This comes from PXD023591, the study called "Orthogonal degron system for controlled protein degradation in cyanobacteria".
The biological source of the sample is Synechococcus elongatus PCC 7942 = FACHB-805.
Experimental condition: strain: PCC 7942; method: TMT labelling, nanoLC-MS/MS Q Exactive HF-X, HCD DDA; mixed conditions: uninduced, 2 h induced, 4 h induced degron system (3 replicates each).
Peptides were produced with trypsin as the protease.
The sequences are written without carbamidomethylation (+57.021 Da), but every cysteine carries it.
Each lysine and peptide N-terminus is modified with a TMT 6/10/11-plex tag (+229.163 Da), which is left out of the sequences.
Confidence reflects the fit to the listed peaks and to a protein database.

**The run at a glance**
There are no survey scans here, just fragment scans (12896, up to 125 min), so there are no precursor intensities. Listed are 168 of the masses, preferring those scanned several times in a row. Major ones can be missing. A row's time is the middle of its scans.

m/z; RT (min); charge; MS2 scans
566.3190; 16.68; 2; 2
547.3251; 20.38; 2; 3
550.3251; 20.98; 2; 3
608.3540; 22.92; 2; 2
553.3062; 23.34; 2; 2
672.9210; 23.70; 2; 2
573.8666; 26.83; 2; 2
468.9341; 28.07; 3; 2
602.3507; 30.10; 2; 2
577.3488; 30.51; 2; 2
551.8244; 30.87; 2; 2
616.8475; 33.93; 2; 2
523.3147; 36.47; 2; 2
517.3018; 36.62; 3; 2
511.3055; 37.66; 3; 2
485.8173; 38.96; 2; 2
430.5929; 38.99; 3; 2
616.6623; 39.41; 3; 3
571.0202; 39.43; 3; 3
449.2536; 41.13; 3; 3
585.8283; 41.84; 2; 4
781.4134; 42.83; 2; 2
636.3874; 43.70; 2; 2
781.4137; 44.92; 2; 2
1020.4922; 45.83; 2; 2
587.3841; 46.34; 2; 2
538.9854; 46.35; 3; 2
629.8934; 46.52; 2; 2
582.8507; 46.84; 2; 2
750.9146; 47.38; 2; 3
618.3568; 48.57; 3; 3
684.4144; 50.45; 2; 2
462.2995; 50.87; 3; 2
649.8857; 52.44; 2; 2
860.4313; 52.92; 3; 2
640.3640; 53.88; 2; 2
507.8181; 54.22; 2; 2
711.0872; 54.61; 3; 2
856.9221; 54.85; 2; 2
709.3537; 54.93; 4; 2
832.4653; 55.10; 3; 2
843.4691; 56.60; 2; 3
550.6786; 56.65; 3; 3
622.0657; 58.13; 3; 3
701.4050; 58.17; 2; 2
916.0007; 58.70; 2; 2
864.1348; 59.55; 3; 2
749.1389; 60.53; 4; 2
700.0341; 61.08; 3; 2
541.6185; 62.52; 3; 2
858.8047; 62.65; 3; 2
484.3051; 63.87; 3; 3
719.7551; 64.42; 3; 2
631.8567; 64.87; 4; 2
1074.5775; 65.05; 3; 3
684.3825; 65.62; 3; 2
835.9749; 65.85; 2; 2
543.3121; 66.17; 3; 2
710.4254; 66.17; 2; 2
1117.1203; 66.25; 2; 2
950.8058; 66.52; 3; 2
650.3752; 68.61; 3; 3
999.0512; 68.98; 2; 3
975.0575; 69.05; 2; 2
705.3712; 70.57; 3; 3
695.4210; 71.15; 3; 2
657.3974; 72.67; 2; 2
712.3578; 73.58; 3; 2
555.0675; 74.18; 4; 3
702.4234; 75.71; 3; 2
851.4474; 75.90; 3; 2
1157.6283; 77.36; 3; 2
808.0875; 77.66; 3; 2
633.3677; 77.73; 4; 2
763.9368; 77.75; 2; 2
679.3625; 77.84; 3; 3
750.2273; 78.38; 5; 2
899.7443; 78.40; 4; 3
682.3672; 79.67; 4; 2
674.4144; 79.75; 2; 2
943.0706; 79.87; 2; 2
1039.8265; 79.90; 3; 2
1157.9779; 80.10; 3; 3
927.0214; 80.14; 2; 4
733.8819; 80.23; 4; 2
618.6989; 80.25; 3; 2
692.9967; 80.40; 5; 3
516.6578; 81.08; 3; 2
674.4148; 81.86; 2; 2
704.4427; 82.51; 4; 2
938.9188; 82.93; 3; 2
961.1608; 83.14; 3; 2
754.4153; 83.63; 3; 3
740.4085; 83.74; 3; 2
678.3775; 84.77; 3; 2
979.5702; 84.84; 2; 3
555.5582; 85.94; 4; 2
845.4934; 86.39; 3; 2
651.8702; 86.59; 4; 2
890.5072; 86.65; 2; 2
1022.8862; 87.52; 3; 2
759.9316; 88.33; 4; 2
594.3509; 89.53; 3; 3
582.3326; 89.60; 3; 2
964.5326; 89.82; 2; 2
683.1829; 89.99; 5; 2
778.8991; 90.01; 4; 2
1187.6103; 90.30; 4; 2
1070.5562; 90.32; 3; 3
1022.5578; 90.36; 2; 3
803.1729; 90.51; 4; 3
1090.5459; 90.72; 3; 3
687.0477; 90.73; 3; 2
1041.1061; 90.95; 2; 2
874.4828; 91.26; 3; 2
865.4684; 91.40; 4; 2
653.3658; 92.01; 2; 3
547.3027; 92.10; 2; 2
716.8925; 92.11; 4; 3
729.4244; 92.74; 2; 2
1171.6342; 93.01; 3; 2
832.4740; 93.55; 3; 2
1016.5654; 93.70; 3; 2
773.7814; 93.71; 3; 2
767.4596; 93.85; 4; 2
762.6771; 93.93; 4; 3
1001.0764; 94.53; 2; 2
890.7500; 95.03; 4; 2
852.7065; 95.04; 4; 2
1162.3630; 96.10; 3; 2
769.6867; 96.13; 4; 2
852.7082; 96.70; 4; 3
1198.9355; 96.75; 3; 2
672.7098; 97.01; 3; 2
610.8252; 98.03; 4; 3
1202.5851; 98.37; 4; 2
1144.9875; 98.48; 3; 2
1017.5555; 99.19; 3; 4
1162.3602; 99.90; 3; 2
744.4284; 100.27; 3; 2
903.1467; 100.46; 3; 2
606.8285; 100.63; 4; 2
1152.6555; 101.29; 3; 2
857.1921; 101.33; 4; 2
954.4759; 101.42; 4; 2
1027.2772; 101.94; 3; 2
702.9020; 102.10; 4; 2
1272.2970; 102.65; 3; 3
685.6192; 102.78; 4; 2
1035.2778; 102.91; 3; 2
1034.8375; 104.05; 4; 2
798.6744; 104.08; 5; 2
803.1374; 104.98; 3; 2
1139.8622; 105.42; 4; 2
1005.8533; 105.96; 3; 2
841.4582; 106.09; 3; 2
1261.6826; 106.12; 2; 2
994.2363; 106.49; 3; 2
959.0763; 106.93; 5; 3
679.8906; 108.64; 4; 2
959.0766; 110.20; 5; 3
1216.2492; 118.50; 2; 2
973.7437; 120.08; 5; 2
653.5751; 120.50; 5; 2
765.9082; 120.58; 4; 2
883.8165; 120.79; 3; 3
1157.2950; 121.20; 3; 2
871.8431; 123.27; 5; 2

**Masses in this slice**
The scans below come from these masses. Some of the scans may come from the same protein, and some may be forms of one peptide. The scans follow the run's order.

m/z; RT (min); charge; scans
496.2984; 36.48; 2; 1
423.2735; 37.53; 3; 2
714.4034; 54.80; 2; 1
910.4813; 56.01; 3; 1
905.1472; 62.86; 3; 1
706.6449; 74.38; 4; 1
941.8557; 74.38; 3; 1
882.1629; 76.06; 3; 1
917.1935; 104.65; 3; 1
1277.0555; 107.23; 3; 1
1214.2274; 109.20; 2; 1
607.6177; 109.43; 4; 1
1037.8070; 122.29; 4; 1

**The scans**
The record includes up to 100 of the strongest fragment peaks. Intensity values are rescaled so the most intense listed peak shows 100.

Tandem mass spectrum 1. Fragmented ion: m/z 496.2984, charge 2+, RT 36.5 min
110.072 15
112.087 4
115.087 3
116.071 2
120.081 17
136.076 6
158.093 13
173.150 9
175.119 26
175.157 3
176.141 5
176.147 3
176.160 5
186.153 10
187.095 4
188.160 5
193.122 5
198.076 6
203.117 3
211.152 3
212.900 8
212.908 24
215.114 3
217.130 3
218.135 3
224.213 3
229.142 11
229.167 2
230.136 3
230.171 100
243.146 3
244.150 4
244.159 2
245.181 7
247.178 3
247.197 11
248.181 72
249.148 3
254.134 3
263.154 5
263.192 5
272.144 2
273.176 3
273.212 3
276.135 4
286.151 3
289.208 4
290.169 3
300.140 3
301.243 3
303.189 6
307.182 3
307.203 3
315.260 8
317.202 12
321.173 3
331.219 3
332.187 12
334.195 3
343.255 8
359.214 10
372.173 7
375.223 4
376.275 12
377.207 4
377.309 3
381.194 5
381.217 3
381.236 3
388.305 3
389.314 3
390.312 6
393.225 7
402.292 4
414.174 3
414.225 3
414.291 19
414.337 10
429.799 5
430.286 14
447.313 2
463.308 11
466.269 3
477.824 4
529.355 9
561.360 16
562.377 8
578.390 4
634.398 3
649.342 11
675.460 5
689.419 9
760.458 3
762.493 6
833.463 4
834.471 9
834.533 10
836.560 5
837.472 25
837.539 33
Marked peaks:
230.171  whole tag
175.119  y_1
414.291  b_2
120.081  imm(F)
561.360  b_3
158.093  y_1-NH3
649.342  y_6
689.419  b_4
343.255  b_1
315.260  a_1
112.087  imm(R-NH3)
215.114  y_2-NH3
760.458  b_5
286.151  y_3-NH3
Potential peptides: {"LAFQAGR": "99%"}
Protein: Thiazole synthase (thiG, Q31QR1)

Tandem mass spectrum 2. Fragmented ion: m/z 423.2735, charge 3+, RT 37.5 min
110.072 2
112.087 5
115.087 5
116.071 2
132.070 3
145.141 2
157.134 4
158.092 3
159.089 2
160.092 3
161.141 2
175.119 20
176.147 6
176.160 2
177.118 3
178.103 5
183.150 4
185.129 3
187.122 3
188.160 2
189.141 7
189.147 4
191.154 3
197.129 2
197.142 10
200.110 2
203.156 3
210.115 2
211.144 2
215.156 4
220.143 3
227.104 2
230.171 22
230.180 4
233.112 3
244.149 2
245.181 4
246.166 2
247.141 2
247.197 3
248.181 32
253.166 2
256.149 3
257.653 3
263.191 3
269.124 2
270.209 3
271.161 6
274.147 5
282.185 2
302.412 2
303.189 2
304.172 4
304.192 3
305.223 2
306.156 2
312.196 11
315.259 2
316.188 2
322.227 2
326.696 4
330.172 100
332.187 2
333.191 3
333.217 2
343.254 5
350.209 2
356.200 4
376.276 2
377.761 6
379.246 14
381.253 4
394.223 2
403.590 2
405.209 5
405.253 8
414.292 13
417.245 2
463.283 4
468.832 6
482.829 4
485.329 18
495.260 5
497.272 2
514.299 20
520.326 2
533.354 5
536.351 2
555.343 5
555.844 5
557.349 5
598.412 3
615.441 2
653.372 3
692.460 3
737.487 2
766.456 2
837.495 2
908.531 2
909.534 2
Marked peaks:
230.171  whole tag
514.299  y_4
175.119  y_1
485.329  b_3
414.292  b_2
377.761  b_5 2+
112.087  imm(R-NH3)
343.254  b_1
482.829  b_7 2+
463.283  y_8 2+
326.696  y_5-H2O 2+
653.372  y_5-NH3
158.092  y_1-NH3
598.412  b_4
257.653  y_4 2+
417.245  y_3
315.259  a_1
497.272  y_4-NH3
909.534  y_8-NH3 isotope
766.456  y_6-NH3
837.495  y_7-NH3
737.487  b_5-NH3
908.531  y_8-NH3
Potential peptides: {"LAALRPIER": "99%"}
Protein: Quinolinate synthase (nadA, Q9L790)

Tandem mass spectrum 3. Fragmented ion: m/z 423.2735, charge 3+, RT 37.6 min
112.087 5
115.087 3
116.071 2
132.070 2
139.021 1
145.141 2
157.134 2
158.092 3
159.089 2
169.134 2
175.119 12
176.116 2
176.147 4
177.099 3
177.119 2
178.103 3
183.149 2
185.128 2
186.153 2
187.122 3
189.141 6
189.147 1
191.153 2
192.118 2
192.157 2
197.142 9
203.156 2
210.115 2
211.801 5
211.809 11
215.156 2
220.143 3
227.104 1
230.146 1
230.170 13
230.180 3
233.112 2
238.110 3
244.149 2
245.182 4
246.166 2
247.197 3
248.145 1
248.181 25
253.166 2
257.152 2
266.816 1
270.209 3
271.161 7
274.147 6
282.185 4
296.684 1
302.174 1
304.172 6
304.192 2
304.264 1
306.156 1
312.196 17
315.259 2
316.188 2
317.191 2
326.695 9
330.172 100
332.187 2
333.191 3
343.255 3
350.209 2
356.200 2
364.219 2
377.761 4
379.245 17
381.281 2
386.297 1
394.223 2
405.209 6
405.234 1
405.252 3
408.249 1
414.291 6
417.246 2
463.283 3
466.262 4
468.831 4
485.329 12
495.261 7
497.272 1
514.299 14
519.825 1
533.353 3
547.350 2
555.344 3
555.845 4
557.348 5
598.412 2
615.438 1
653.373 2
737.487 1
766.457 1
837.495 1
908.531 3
Same precursor as scan 2 and at about the same time. Shared peaks include scan 2's b_2, b_3, b_4, b_5 2+, y_1, y_3, y_4 and y_8 2+.
Marked peaks:
514.299  y_4
230.170  whole tag
485.329  b_3
175.119  y_1
326.695  y_5-H2O 2+
414.291  b_2
112.087  imm(R-NH3)
377.761  b_5 2+
908.531  y_8-NH3
343.255  b_1
463.283  y_8 2+
158.092  y_1-NH3
417.246  y_3
598.412  b_4
653.373  y_5-NH3
547.350  b_8 2+
315.259  a_1
766.457  y_6-NH3
837.495  y_7-NH3
386.297  a_2
497.272  y_4-NH3
737.487  b_5-NH3
Potential peptides: {"LAALRPIER": "99%"}
Protein: Quinolinate synthase (nadA, Q9L790)

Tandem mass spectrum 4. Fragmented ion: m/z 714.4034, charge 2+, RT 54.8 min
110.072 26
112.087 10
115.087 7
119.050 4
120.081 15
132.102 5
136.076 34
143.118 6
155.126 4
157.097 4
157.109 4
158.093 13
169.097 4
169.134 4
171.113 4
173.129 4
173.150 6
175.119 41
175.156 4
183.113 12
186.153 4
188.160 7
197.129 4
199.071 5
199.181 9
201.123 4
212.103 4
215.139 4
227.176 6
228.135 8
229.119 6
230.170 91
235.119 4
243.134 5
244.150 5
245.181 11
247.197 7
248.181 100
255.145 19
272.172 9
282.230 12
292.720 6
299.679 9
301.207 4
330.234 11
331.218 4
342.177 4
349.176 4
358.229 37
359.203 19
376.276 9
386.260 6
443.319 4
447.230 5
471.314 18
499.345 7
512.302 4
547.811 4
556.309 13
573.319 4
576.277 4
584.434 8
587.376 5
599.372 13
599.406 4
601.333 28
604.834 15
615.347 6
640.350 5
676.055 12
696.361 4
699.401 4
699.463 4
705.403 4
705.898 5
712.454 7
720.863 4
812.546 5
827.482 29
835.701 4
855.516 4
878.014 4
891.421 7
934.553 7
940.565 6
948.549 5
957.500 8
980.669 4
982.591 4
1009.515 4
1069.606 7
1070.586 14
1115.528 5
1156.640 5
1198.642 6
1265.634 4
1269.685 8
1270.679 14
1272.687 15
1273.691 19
Marked peaks:
230.170  whole tag
175.119  y_1
358.229  b_1
827.482  b_5
601.333  y_5
359.203  y_3
255.145  y_2-NH3
471.314  b_2
1070.586  y_9
158.093  y_1-NH3
599.372  b_3
330.234  a_1
112.087  imm(R-NH3)
272.172  y_2
957.500  y_8
712.454  b_4
1069.606  b_7
940.565  b_6
705.898  precursor-NH3 2+
1156.640  b_8
157.109  y_1-H2O
705.403  precursor-H2O 2+
342.177  y_3-NH3
443.319  a_2
Potential peptides: {"QIQLDLESPR": "99%"}
Protein: ATPase (Synpcc7942_0178, Q31RV9)

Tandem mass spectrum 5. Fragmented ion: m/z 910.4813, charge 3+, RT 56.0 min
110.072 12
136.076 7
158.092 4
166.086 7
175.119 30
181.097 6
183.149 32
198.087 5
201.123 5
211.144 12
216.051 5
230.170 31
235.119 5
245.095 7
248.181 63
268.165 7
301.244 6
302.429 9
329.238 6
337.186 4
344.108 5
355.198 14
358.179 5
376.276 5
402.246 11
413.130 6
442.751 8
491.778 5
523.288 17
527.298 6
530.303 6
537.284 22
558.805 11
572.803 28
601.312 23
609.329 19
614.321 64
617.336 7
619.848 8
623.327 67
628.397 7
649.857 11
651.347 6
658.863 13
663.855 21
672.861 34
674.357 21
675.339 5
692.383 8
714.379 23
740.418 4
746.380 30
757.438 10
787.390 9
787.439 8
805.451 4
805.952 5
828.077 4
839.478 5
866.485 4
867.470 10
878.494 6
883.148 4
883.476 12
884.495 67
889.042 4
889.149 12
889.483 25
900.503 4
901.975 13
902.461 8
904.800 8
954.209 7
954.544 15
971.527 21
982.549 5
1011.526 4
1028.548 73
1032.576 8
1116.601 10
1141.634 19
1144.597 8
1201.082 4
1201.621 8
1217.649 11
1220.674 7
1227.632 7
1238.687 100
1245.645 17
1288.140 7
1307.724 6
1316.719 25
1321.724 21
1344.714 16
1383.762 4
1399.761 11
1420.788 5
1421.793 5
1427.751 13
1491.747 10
Marked peaks:
1238.687  y_13
1028.548  y_11
623.327  b_9 2+
884.495  y_9
614.321  b_9-H2O 2+
672.861  b_10 2+
183.149  int. PL-CO
230.170  whole tag
746.380  b_11 2+
175.119  y_1
572.803  b_8 2+
889.483  precursor-CH4SO 3+ isotope
1316.719  a_10
537.284  b_7 2+
1321.724  y_14-CH4SO
674.357  y_7
663.855  b_10-H2O 2+
971.527  y_10
1141.634  y_12
1245.645  b_9
1344.714  b_10
355.198  int. PLGS
1427.751  b_11-CH4SO
889.149  precursor-CH4SO 3+
211.144  int. PL
1217.649  a_9
1116.601  a_8
867.470  y_9-NH3
757.438  b_4
1491.747  b_11
787.439  y_8
442.751  y_9 2+
1144.597  b_8
904.800  precursor-NH3 3+
619.848  y_13 2+
1220.674  y_13-H2O
1227.632  b_9-H2O
268.165  int. PLG
245.095  int. M(+15.99)P
628.397  b_3
617.336  y_6
530.303  y_5
358.179  int. M(+15.99)PL
201.123  int. TV
839.478  b_5-NH3
1421.793  y_15-CH4SO isotope
1420.788  y_15-CH4SO
740.418  b_4-NH3
1011.526  y_11-NH3
866.485  y_9-H2O
158.092  y_1-NH3
Potential peptides: {"RLEEVGCATVM(+15.99)PLGSPIGSGQGIR": "99%"}
Protein: Thiazole synthase (thiG, Q31QR1)

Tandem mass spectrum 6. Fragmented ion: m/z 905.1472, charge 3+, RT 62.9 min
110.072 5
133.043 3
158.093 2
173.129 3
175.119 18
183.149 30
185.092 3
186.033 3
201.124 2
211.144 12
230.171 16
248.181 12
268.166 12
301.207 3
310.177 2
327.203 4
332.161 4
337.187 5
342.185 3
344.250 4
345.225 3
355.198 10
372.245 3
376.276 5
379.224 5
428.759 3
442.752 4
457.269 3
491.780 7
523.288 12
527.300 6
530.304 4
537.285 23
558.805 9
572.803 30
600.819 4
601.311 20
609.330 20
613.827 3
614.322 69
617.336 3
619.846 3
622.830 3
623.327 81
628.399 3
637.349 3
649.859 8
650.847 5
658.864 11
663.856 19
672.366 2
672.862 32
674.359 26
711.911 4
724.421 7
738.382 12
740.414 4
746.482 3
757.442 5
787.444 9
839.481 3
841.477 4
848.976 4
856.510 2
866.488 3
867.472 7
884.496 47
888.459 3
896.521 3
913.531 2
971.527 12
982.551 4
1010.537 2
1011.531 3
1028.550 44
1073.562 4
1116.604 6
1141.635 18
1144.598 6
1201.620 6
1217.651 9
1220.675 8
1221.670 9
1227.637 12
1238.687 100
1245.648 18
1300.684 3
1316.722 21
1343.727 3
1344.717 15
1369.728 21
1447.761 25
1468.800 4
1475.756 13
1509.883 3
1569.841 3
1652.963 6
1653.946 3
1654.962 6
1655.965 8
Compared with scan 5, this peptide measures about 16.00 Da lighter. The peaks in common include that scan's y_8, y_9, y_9 2+, y_10, y_11, y_12, y_13 and y_13 2+. Moved by the same mass, divided by the ion's charge: that scan's b_11 to 1475.756, b_11 2+ to 738.382.
Marked peaks:
1238.687  y_13
623.327  b_9 2+
614.322  b_9-H2O 2+
884.496  y_9
1028.550  y_11
672.862  b_10 2+
572.803  b_8 2+
183.149  int. PL-CO
674.359  y_7
1447.761  a_11
537.285  b_7 2+
1369.728  y_14
1316.722  a_10
663.856  b_10-H2O 2+
1245.648  b_9
175.119  y_1
1141.635  y_12
230.171  whole tag
1344.717  b_10
1475.756  b_11
1227.637  b_9-H2O
211.144  int. PL
971.527  y_10
738.382  b_11 2+
268.166  int. PLG
355.198  int. PLGS
1217.651  a_9
787.444  y_8
1221.670  y_13-NH3
1220.675  y_13-H2O
867.472  y_9-NH3
1116.604  a_8
1144.598  b_8
379.224  b_4 2+
757.442  b_4
1468.800  y_15
530.304  y_5
442.752  y_9 2+
1073.562  b_7
740.414  b_4-NH3
839.481  b_5-NH3
342.185  int. MPL
428.759  b_5 2+
628.399  b_3
617.336  y_6
173.129  int. TV-CO
619.846  y_13 2+
1569.841  y_16
866.488  y_9-H2O
185.092  int. SP
345.225  y_3
457.269  b_6 2+
133.043  imm(C(cam))
1011.531  y_11-NH3
856.510  b_5
1010.537  y_11-H2O
201.124  int. TV
913.531  b_6
158.093  y_1-NH3
Potential peptides: {"RLEEVGCATVMPLGSPIGSGQGIR": "99%"}
Protein: Thiazole synthase (thiG, Q31QR1)

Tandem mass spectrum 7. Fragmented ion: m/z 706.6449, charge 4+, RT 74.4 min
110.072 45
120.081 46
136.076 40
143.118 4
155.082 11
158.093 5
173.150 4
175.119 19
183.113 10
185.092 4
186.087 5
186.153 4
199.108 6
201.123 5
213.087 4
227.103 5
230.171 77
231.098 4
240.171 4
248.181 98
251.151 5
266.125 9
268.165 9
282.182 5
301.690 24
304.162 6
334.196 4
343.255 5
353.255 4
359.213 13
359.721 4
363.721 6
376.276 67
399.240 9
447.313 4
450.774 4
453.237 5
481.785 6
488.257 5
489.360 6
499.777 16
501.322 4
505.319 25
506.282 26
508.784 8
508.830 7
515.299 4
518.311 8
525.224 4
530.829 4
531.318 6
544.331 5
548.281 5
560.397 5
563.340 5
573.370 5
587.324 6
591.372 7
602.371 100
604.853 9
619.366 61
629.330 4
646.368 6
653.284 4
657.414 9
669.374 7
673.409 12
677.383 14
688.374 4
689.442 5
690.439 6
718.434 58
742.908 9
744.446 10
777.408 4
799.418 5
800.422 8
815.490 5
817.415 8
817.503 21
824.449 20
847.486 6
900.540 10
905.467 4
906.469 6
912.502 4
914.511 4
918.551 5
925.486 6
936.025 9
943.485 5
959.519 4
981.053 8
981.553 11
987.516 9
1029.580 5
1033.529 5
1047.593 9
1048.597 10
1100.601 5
Marked peaks:
602.371  y_3
230.171  whole tag
376.276  y_1
619.366  b_3
718.434  b_4
120.081  imm(F)
110.072  imm(H)
506.282  b_2
505.319  y_2
301.690  y_3 2+
817.503  b_5
359.213  b_1
673.409  y_4
155.082  int. PG
900.540  b_6-H2O
744.446  y_5
183.113  int. VT-H2O
1048.597  b_7 isotope
266.125  int. HQ
268.165  int. PGI
1047.593  b_7
518.311  int. PGIIH
591.372  a_3
363.721  y_5-H2O 2+
646.368  int. PGIIHQ
199.108  int. EP-CO
690.439  a_4
918.551  b_6
201.123  int. VT
1029.580  b_7-H2O
227.103  int. EP
251.151  int. IH
231.098  int. TE
213.087  int. TE-H2O
912.502  b_14 2+
525.224  int. HQMQ
Potential peptides: {"EFIVVTEPGIIHQMQQAAPEK": "99%"}
Protein: Quinolinate synthase (nadA, Q9L790)

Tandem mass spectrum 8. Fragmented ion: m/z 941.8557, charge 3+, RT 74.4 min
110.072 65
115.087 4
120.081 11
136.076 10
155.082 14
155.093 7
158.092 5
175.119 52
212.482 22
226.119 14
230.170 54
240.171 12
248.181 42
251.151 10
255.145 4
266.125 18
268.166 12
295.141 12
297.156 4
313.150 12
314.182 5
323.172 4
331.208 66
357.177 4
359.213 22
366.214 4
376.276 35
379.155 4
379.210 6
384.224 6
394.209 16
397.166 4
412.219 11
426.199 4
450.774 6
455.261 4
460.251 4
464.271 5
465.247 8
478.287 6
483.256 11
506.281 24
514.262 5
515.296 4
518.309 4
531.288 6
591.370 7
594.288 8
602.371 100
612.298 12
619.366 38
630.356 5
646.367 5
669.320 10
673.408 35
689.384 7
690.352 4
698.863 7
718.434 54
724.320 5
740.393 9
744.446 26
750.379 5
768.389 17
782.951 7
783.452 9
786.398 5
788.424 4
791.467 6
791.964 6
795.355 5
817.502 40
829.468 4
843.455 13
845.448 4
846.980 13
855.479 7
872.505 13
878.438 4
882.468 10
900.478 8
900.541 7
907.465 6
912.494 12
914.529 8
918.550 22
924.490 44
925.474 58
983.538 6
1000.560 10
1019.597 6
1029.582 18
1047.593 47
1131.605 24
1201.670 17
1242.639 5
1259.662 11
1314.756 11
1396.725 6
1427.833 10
The same neutral mass as scan 7, at another charge and at about the same time. Recurring here: scan 7's b_5, b_6, b_7, b_14 2+, y_1, y_3, y_4 and y_5.
Marked peaks:
602.371  y_3
110.072  imm(H)
718.434  b_4
230.170  whole tag
1047.593  b_7
817.502  b_5
619.366  b_3
673.408  y_4
376.276  y_1
744.446  y_5
1131.605  y_8
506.281  b_2
359.213  b_1
918.550  b_6
266.125  int. HQ
1029.582  b_7-H2O
1201.670  b_9
155.082  int. PG
872.505  y_6
846.980  b_13 2+
268.166  int. PGI
912.494  b_14 2+
1259.662  y_9
1314.756  b_10
120.081  imm(F)
251.151  int. IH
1427.833  b_11
1000.560  y_7
783.452  b_12 2+ isotope
855.479  y_6-NH3
591.370  a_3
900.541  b_6-H2O
782.951  b_12 2+
698.863  y_10 2+
1396.725  y_10
379.210  int. IHQ
478.287  a_2
983.538  y_7-NH3
1019.597  a_7
646.367  int. PGIIHQ
1242.639  y_9-NH3
397.166  int. HQM
690.352  y_10-NH3 2+
518.309  int. PGIIH
Potential peptides: {"EFIVVTEPGIIHQMQQAAPEK": "99%"}
Protein: Quinolinate synthase (nadA, Q9L790)

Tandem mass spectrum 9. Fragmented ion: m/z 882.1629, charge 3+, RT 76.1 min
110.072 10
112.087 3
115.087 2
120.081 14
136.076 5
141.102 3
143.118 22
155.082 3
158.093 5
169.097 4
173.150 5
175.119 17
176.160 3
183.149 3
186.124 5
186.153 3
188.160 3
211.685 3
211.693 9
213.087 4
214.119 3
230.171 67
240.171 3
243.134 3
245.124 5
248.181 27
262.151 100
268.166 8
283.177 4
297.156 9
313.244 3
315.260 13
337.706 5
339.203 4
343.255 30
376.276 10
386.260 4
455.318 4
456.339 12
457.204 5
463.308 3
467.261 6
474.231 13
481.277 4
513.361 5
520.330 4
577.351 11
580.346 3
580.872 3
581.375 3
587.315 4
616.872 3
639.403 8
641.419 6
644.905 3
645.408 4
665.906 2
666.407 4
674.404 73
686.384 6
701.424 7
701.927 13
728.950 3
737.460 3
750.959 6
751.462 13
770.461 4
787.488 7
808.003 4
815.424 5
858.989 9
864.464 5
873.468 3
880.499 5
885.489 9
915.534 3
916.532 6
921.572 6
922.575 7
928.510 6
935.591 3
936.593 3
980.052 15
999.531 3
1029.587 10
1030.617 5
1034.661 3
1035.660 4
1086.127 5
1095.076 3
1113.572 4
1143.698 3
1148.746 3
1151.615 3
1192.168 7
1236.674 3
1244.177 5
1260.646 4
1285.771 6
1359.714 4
Marked peaks:
262.151  y_2
230.171  whole tag
343.255  b_1
175.119  y_1
980.052  b_13 2+
120.081  imm(F)
474.231  y_4
315.260  a_1
456.339  b_2
1029.587  b_14 2+
885.489  b_6
858.989  b_11 2+
1192.168  b_17 2+
928.510  y_8
1285.771  y_9
641.419  b_4
686.384  y_6
880.499  y_13 2+
815.424  y_7
158.093  y_1-NH3
245.124  y_2-NH3
513.361  b_3
457.204  y_4-NH3
1086.127  b_15 2+
770.461  b_5
1113.572  b_8
587.315  y_5
1260.646  b_9
1359.714  b_10
213.087  int. PD
915.534  b_12 2+
243.134  int. LE
1095.076  y_17 2+
999.531  b_7
1151.615  y_18 2+
112.087  imm(R-NH3)
Potential peptides: {"LLGQEDNNFVKLEVIPDSR": "99%"}
Protein: Thiazole synthase (thiG, Q31QR1)

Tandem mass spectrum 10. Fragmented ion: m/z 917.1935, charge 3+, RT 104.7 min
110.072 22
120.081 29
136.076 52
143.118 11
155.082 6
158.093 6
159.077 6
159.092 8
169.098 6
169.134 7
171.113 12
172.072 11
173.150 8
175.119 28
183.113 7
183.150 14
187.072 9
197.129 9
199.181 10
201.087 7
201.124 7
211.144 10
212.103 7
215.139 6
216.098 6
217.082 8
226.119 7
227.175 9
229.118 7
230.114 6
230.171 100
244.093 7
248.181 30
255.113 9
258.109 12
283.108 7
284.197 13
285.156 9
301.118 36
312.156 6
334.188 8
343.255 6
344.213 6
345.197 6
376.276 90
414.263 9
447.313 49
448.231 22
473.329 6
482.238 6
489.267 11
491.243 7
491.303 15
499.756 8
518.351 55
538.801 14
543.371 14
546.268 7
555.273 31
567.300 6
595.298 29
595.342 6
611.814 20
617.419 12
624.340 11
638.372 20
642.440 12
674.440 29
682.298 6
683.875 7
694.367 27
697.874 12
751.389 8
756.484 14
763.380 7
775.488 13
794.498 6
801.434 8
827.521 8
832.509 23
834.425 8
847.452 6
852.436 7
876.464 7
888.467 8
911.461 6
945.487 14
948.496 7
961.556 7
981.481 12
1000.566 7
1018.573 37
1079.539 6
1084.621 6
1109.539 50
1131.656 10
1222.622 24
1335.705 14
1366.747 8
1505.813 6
Marked peaks: no ion series assigned
Potential peptides: no confident match

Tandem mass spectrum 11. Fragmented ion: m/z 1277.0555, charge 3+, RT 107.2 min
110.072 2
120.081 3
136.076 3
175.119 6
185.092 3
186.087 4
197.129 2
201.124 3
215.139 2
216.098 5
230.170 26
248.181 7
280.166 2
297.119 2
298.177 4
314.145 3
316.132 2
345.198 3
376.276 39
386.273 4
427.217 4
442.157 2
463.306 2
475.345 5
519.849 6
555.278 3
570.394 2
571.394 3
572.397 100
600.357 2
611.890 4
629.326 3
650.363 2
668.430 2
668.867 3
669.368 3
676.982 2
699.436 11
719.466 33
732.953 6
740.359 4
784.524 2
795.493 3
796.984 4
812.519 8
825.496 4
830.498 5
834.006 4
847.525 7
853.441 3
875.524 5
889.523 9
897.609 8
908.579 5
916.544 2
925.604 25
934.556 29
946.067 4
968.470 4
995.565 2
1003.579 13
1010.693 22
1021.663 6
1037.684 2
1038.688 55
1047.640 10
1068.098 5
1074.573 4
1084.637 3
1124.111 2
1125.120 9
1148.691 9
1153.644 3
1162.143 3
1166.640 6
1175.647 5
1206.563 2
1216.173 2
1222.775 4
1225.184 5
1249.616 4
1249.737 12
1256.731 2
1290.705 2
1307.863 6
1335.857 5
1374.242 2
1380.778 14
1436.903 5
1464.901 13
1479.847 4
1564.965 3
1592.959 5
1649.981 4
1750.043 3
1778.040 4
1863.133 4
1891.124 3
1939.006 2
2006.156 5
Marked peaks:
572.397  y_3
1038.688  b_7
376.276  y_1
719.466  y_4
934.556  y_6
230.170  whole tag
925.604  b_6
1010.693  a_7
1380.778  y_10
1003.579  b_16 2+
1464.901  b_11
1249.737  y_9
699.436  b_4
1047.640  y_7
889.523  b_14 2+
1125.120  b_18 2+
1148.691  y_8
897.609  a_6
812.519  b_5
847.525  y_5
1166.640  b_19-H2O 2+
1021.663  b_7-NH3
519.849  b_7 2+
1307.863  a_10
732.953  b_11 2+
1592.959  b_12
475.345  y_2
1335.857  b_10
1068.098  b_17 2+
216.098  int. NT
1175.647  b_19 2+
908.579  b_6-NH3
1436.903  a_11
830.498  y_5-NH3
1225.184  b_20 2+
2006.156  b_16
1778.040  b_14
186.087  int. QG
1863.133  a_15
386.273  b_1
825.496  b_13 2+
1222.775  b_9
611.890  b_9 2+
1479.847  y_11
298.177  int. LPS
1649.981  b_13
427.217  int. PSLE
796.984  b_12 2+
946.067  b_15 2+
795.493  b_5-NH3
1750.043  a_14
120.081  imm(F)
185.092  int. PS
555.278  int. PSLEQ
314.145  int. QGQ
201.124  int. SL
1564.965  a_12
1891.124  b_15
463.306  b_6 2+
280.166  int. LPS-H2O
916.544  y_6-H2O
1216.173  b_20-H2O 2+
1290.705  b_21 2+
1939.006  y_15
197.129  int. PV
668.430  b_10 2+
570.394  b_3
215.139  int. TL
784.524  a_5
Potential peptides: {"RLAELLLPSLEQGQIDENTVMTTLSQFPVK": "90%"}
Protein: Thylakoid-associated protein (Synpcc7942_1949, Q54771)

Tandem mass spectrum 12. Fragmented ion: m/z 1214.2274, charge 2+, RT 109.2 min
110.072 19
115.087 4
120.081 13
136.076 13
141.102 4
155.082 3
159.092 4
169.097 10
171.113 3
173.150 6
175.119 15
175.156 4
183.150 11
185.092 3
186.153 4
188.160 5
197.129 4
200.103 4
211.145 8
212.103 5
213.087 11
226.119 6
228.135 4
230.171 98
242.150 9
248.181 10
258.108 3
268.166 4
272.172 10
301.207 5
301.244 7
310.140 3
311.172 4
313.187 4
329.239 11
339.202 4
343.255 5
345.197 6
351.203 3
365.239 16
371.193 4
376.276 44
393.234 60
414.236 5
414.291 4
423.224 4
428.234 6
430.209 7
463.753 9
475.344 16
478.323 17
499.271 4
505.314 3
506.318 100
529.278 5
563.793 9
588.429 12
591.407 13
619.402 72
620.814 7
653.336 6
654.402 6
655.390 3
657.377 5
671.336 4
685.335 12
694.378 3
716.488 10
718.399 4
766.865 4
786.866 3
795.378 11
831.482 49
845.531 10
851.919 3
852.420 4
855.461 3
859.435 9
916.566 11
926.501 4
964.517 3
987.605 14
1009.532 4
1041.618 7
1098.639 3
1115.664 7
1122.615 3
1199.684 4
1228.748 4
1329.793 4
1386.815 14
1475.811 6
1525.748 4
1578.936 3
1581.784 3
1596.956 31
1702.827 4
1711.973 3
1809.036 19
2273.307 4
Marked peaks:
506.318  b_2
230.171  whole tag
619.402  b_3
393.234  b_1
831.482  b_5
376.276  y_1
1596.956  y_13
1809.036  y_15
478.323  a_2
365.239  a_1
475.344  y_2
1386.815  y_11
987.605  y_7
136.076  imm(Y)
591.407  a_3
588.429  y_3
183.150  int. LP-CO
916.566  y_6
213.087  int. PD
716.488  y_4
845.531  y_5
242.150  int. LQ
211.145  int. LP
1041.618  b_7
1115.664  y_8
414.236  int. TLQA
1228.748  y_9
1329.793  y_10
313.187  int. LQA
268.166  int. PIG
423.224  int. LPDP
200.103  int. QA
371.193  int. EQL
1199.684  b_9
310.140  int. PDP
185.092  int. PD-CO
258.108  int. EQ
171.113  int. IG
1098.639  b_8
1578.936  y_13-H2O
Potential peptides: {"YLLPDPIGTLQAAEQLVK": "90%"}
Protein: Thiazole synthase (thiG, Q31QR1)

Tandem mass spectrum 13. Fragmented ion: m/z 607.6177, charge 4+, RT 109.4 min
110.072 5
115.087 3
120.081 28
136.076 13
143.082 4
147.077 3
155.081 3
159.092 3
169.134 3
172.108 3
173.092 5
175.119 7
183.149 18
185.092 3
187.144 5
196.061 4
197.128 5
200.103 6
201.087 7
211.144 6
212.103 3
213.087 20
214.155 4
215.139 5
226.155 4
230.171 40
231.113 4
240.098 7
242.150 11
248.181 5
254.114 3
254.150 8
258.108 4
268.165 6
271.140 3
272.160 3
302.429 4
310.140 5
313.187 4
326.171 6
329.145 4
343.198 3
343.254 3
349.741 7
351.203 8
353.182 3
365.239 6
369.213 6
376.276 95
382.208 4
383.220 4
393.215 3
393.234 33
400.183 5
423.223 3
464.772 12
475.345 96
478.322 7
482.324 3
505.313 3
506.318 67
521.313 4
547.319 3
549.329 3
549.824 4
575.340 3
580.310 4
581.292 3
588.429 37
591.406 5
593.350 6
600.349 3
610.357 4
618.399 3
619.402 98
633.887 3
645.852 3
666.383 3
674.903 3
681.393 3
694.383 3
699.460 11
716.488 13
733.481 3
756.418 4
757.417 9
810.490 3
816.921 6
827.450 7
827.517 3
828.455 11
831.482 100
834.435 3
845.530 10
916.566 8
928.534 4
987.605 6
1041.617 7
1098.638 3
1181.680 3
Same neutral mass as scan 12, at another charge and at about the same time. The peaks in common include that scan's b_8, y_1, y_2, y_3, y_4, y_5, y_6 and y_7.
Marked peaks:
831.482  b_5
619.402  b_3
475.345  y_2
376.276  y_1
506.318  b_2
230.171  whole tag
588.429  y_3
393.234  b_1
213.087  int. PD
183.149  int. LP-CO
716.488  y_4
136.076  imm(Y)
242.150  int. LQ
699.460  y_4-NH3
845.530  y_5
254.150  int. IGT-H2O
916.566  y_6
1041.617  b_7
240.098  int. EQ-H2O
478.322  a_2
201.087  int. AE
211.144  int. LP
200.103  int. QA
365.239  a_1
987.605  y_7
268.165  int. PIG
326.171  int. LPD
369.213  int. PIGT
173.092  int. AE-CO
215.139  int. TL
591.406  a_3
197.128  int. TL-H2O
187.144  int. TL-CO
310.140  int. PDP
400.183  int. QAAE
928.534  b_6
313.187  int. LQA
258.108  int. EQ
549.824  y_8-NH3 2+
329.145  int. AEQ
214.155  int. LQ-CO
143.082  int. AA
610.357  int. PIGTLQ
827.517  y_5-H2O
1181.680  b_9-H2O
271.140  int. QAA
423.223  int. LPDP
185.092  int. PD-CO
581.292  int. PDPIGT
272.160  int. IGT
1098.638  b_8
549.329  y_8-H2O 2+
172.108  int. QA-CO
343.198  int. TLQ
115.087  int. AA-CO
Potential peptides: {"YLLPDPIGTLQAAEQLVK": "90%"}
Protein: Thiazole synthase (thiG, Q31QR1)

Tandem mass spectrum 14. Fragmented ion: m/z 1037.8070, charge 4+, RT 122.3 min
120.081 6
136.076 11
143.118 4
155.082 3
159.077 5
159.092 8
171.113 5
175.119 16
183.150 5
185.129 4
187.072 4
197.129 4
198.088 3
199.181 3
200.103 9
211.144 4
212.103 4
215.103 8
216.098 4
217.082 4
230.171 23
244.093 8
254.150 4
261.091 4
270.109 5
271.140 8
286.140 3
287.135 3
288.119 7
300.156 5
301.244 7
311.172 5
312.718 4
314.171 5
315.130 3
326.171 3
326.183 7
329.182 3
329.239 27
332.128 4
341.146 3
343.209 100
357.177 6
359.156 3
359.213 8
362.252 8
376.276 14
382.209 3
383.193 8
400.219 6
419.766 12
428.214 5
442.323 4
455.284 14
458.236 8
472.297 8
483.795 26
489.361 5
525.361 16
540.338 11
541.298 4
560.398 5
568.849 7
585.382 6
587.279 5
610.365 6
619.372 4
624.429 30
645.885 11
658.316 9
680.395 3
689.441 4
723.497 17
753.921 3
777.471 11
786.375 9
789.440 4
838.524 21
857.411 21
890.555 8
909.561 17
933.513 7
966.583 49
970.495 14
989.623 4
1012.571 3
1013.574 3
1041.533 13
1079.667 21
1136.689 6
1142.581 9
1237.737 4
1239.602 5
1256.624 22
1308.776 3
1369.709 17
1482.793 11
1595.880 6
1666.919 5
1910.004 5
Marked peaks:
343.209  y_3
966.583  b_8
624.429  b_4
329.239  b_1
230.171  whole tag
1256.624  y_12
1079.667  b_9
838.524  b_6
857.411  y_8
909.561  b_7
1369.709  y_13
723.497  b_5
175.119  y_1
525.361  b_3
970.495  y_9
1041.533  y_10
1482.793  y_14
200.103  int. AQ
658.316  y_6
1142.581  y_11
786.375  y_7
458.236  y_4
244.093  int. DAG
215.103  int. VD
271.140  int. AAQ
326.183  y_3-NH3
301.244  a_1
288.119  int. ASE
1595.880  b_15
1136.689  b_10
357.177  int. DAGI
400.219  int. INTA
300.156  int. ELG
1910.004  y_19
311.172  int. INT-H2O
1239.602  y_12-NH3
314.171  int. VVD
1666.919  b_16
159.077  int. GT
587.279  y_5
171.113  int. GI
270.109  int. ASE-H2O
217.082  int. SE
1237.737  b_11
143.118  int. GI-CO
332.128  int. AME
187.072  int. DA
789.440  y_15-H2O 2+
261.091  int. ME
216.098  int. NT
197.129  int. PV
185.129  int. AL
359.156  int. ASEA
329.182  int. INT
287.135  int. NTA
315.130  int. GADA
1308.776  b_12
198.088  int. NT-H2O
286.140  int. VDA
Potential peptides: {"VPVVVDAGIGTASEAAQAMELGADALLINTAIAQAEDPAR": "99%"}
Protein: Thiazole synthase (thiG, Q31QR1)

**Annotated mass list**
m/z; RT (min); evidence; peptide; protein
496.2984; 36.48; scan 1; LAFQAGR; thiG
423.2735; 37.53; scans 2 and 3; LAALRPIER; nadA
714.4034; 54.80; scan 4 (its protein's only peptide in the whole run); QIQLDLESPR; ATPase (Q31RV9) (rests on one peptide)
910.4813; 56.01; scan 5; RLEEVGCATVM(+15.99)PLGSPIGSGQGIR; thiG
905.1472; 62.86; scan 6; RLEEVGCATVMPLGSPIGSGQGIR; thiG
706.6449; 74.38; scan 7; EFIVVTEPGIIHQMQQAAPEK; nadA
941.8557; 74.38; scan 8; EFIVVTEPGIIHQMQQAAPEK; nadA
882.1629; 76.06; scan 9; LLGQEDNNFVKLEVIPDSR; thiG
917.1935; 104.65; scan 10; not assigned; -
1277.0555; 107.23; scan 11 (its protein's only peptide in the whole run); RLAELLLPSLEQGQIDENTVMTTLSQFPVK; Thylakoid-associated protein (Q54771) (rests on one peptide)
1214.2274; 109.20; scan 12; YLLPDPIGTLQAAEQLVK; thiG
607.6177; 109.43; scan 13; YLLPDPIGTLQAAEQLVK; thiG
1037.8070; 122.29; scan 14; VPVVVDAGIGTASEAAQAMELGADALLINTAIAQAEDPAR; thiG

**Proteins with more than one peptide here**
- Scans 1, 5, 6, 9, 12, 13 and 14: 5 peptides of Thiazole synthase (thiG, Q31QR1). These scans cover residues 112-148, 166-189, 203-242 and 256-262 of its 286 residues.
- Scans 2, 3, 7 and 8: 2 peptides of Quinolinate synthase (nadA, Q9L790). These scans cover residues 239-259 and 306-314 of its 320 residues.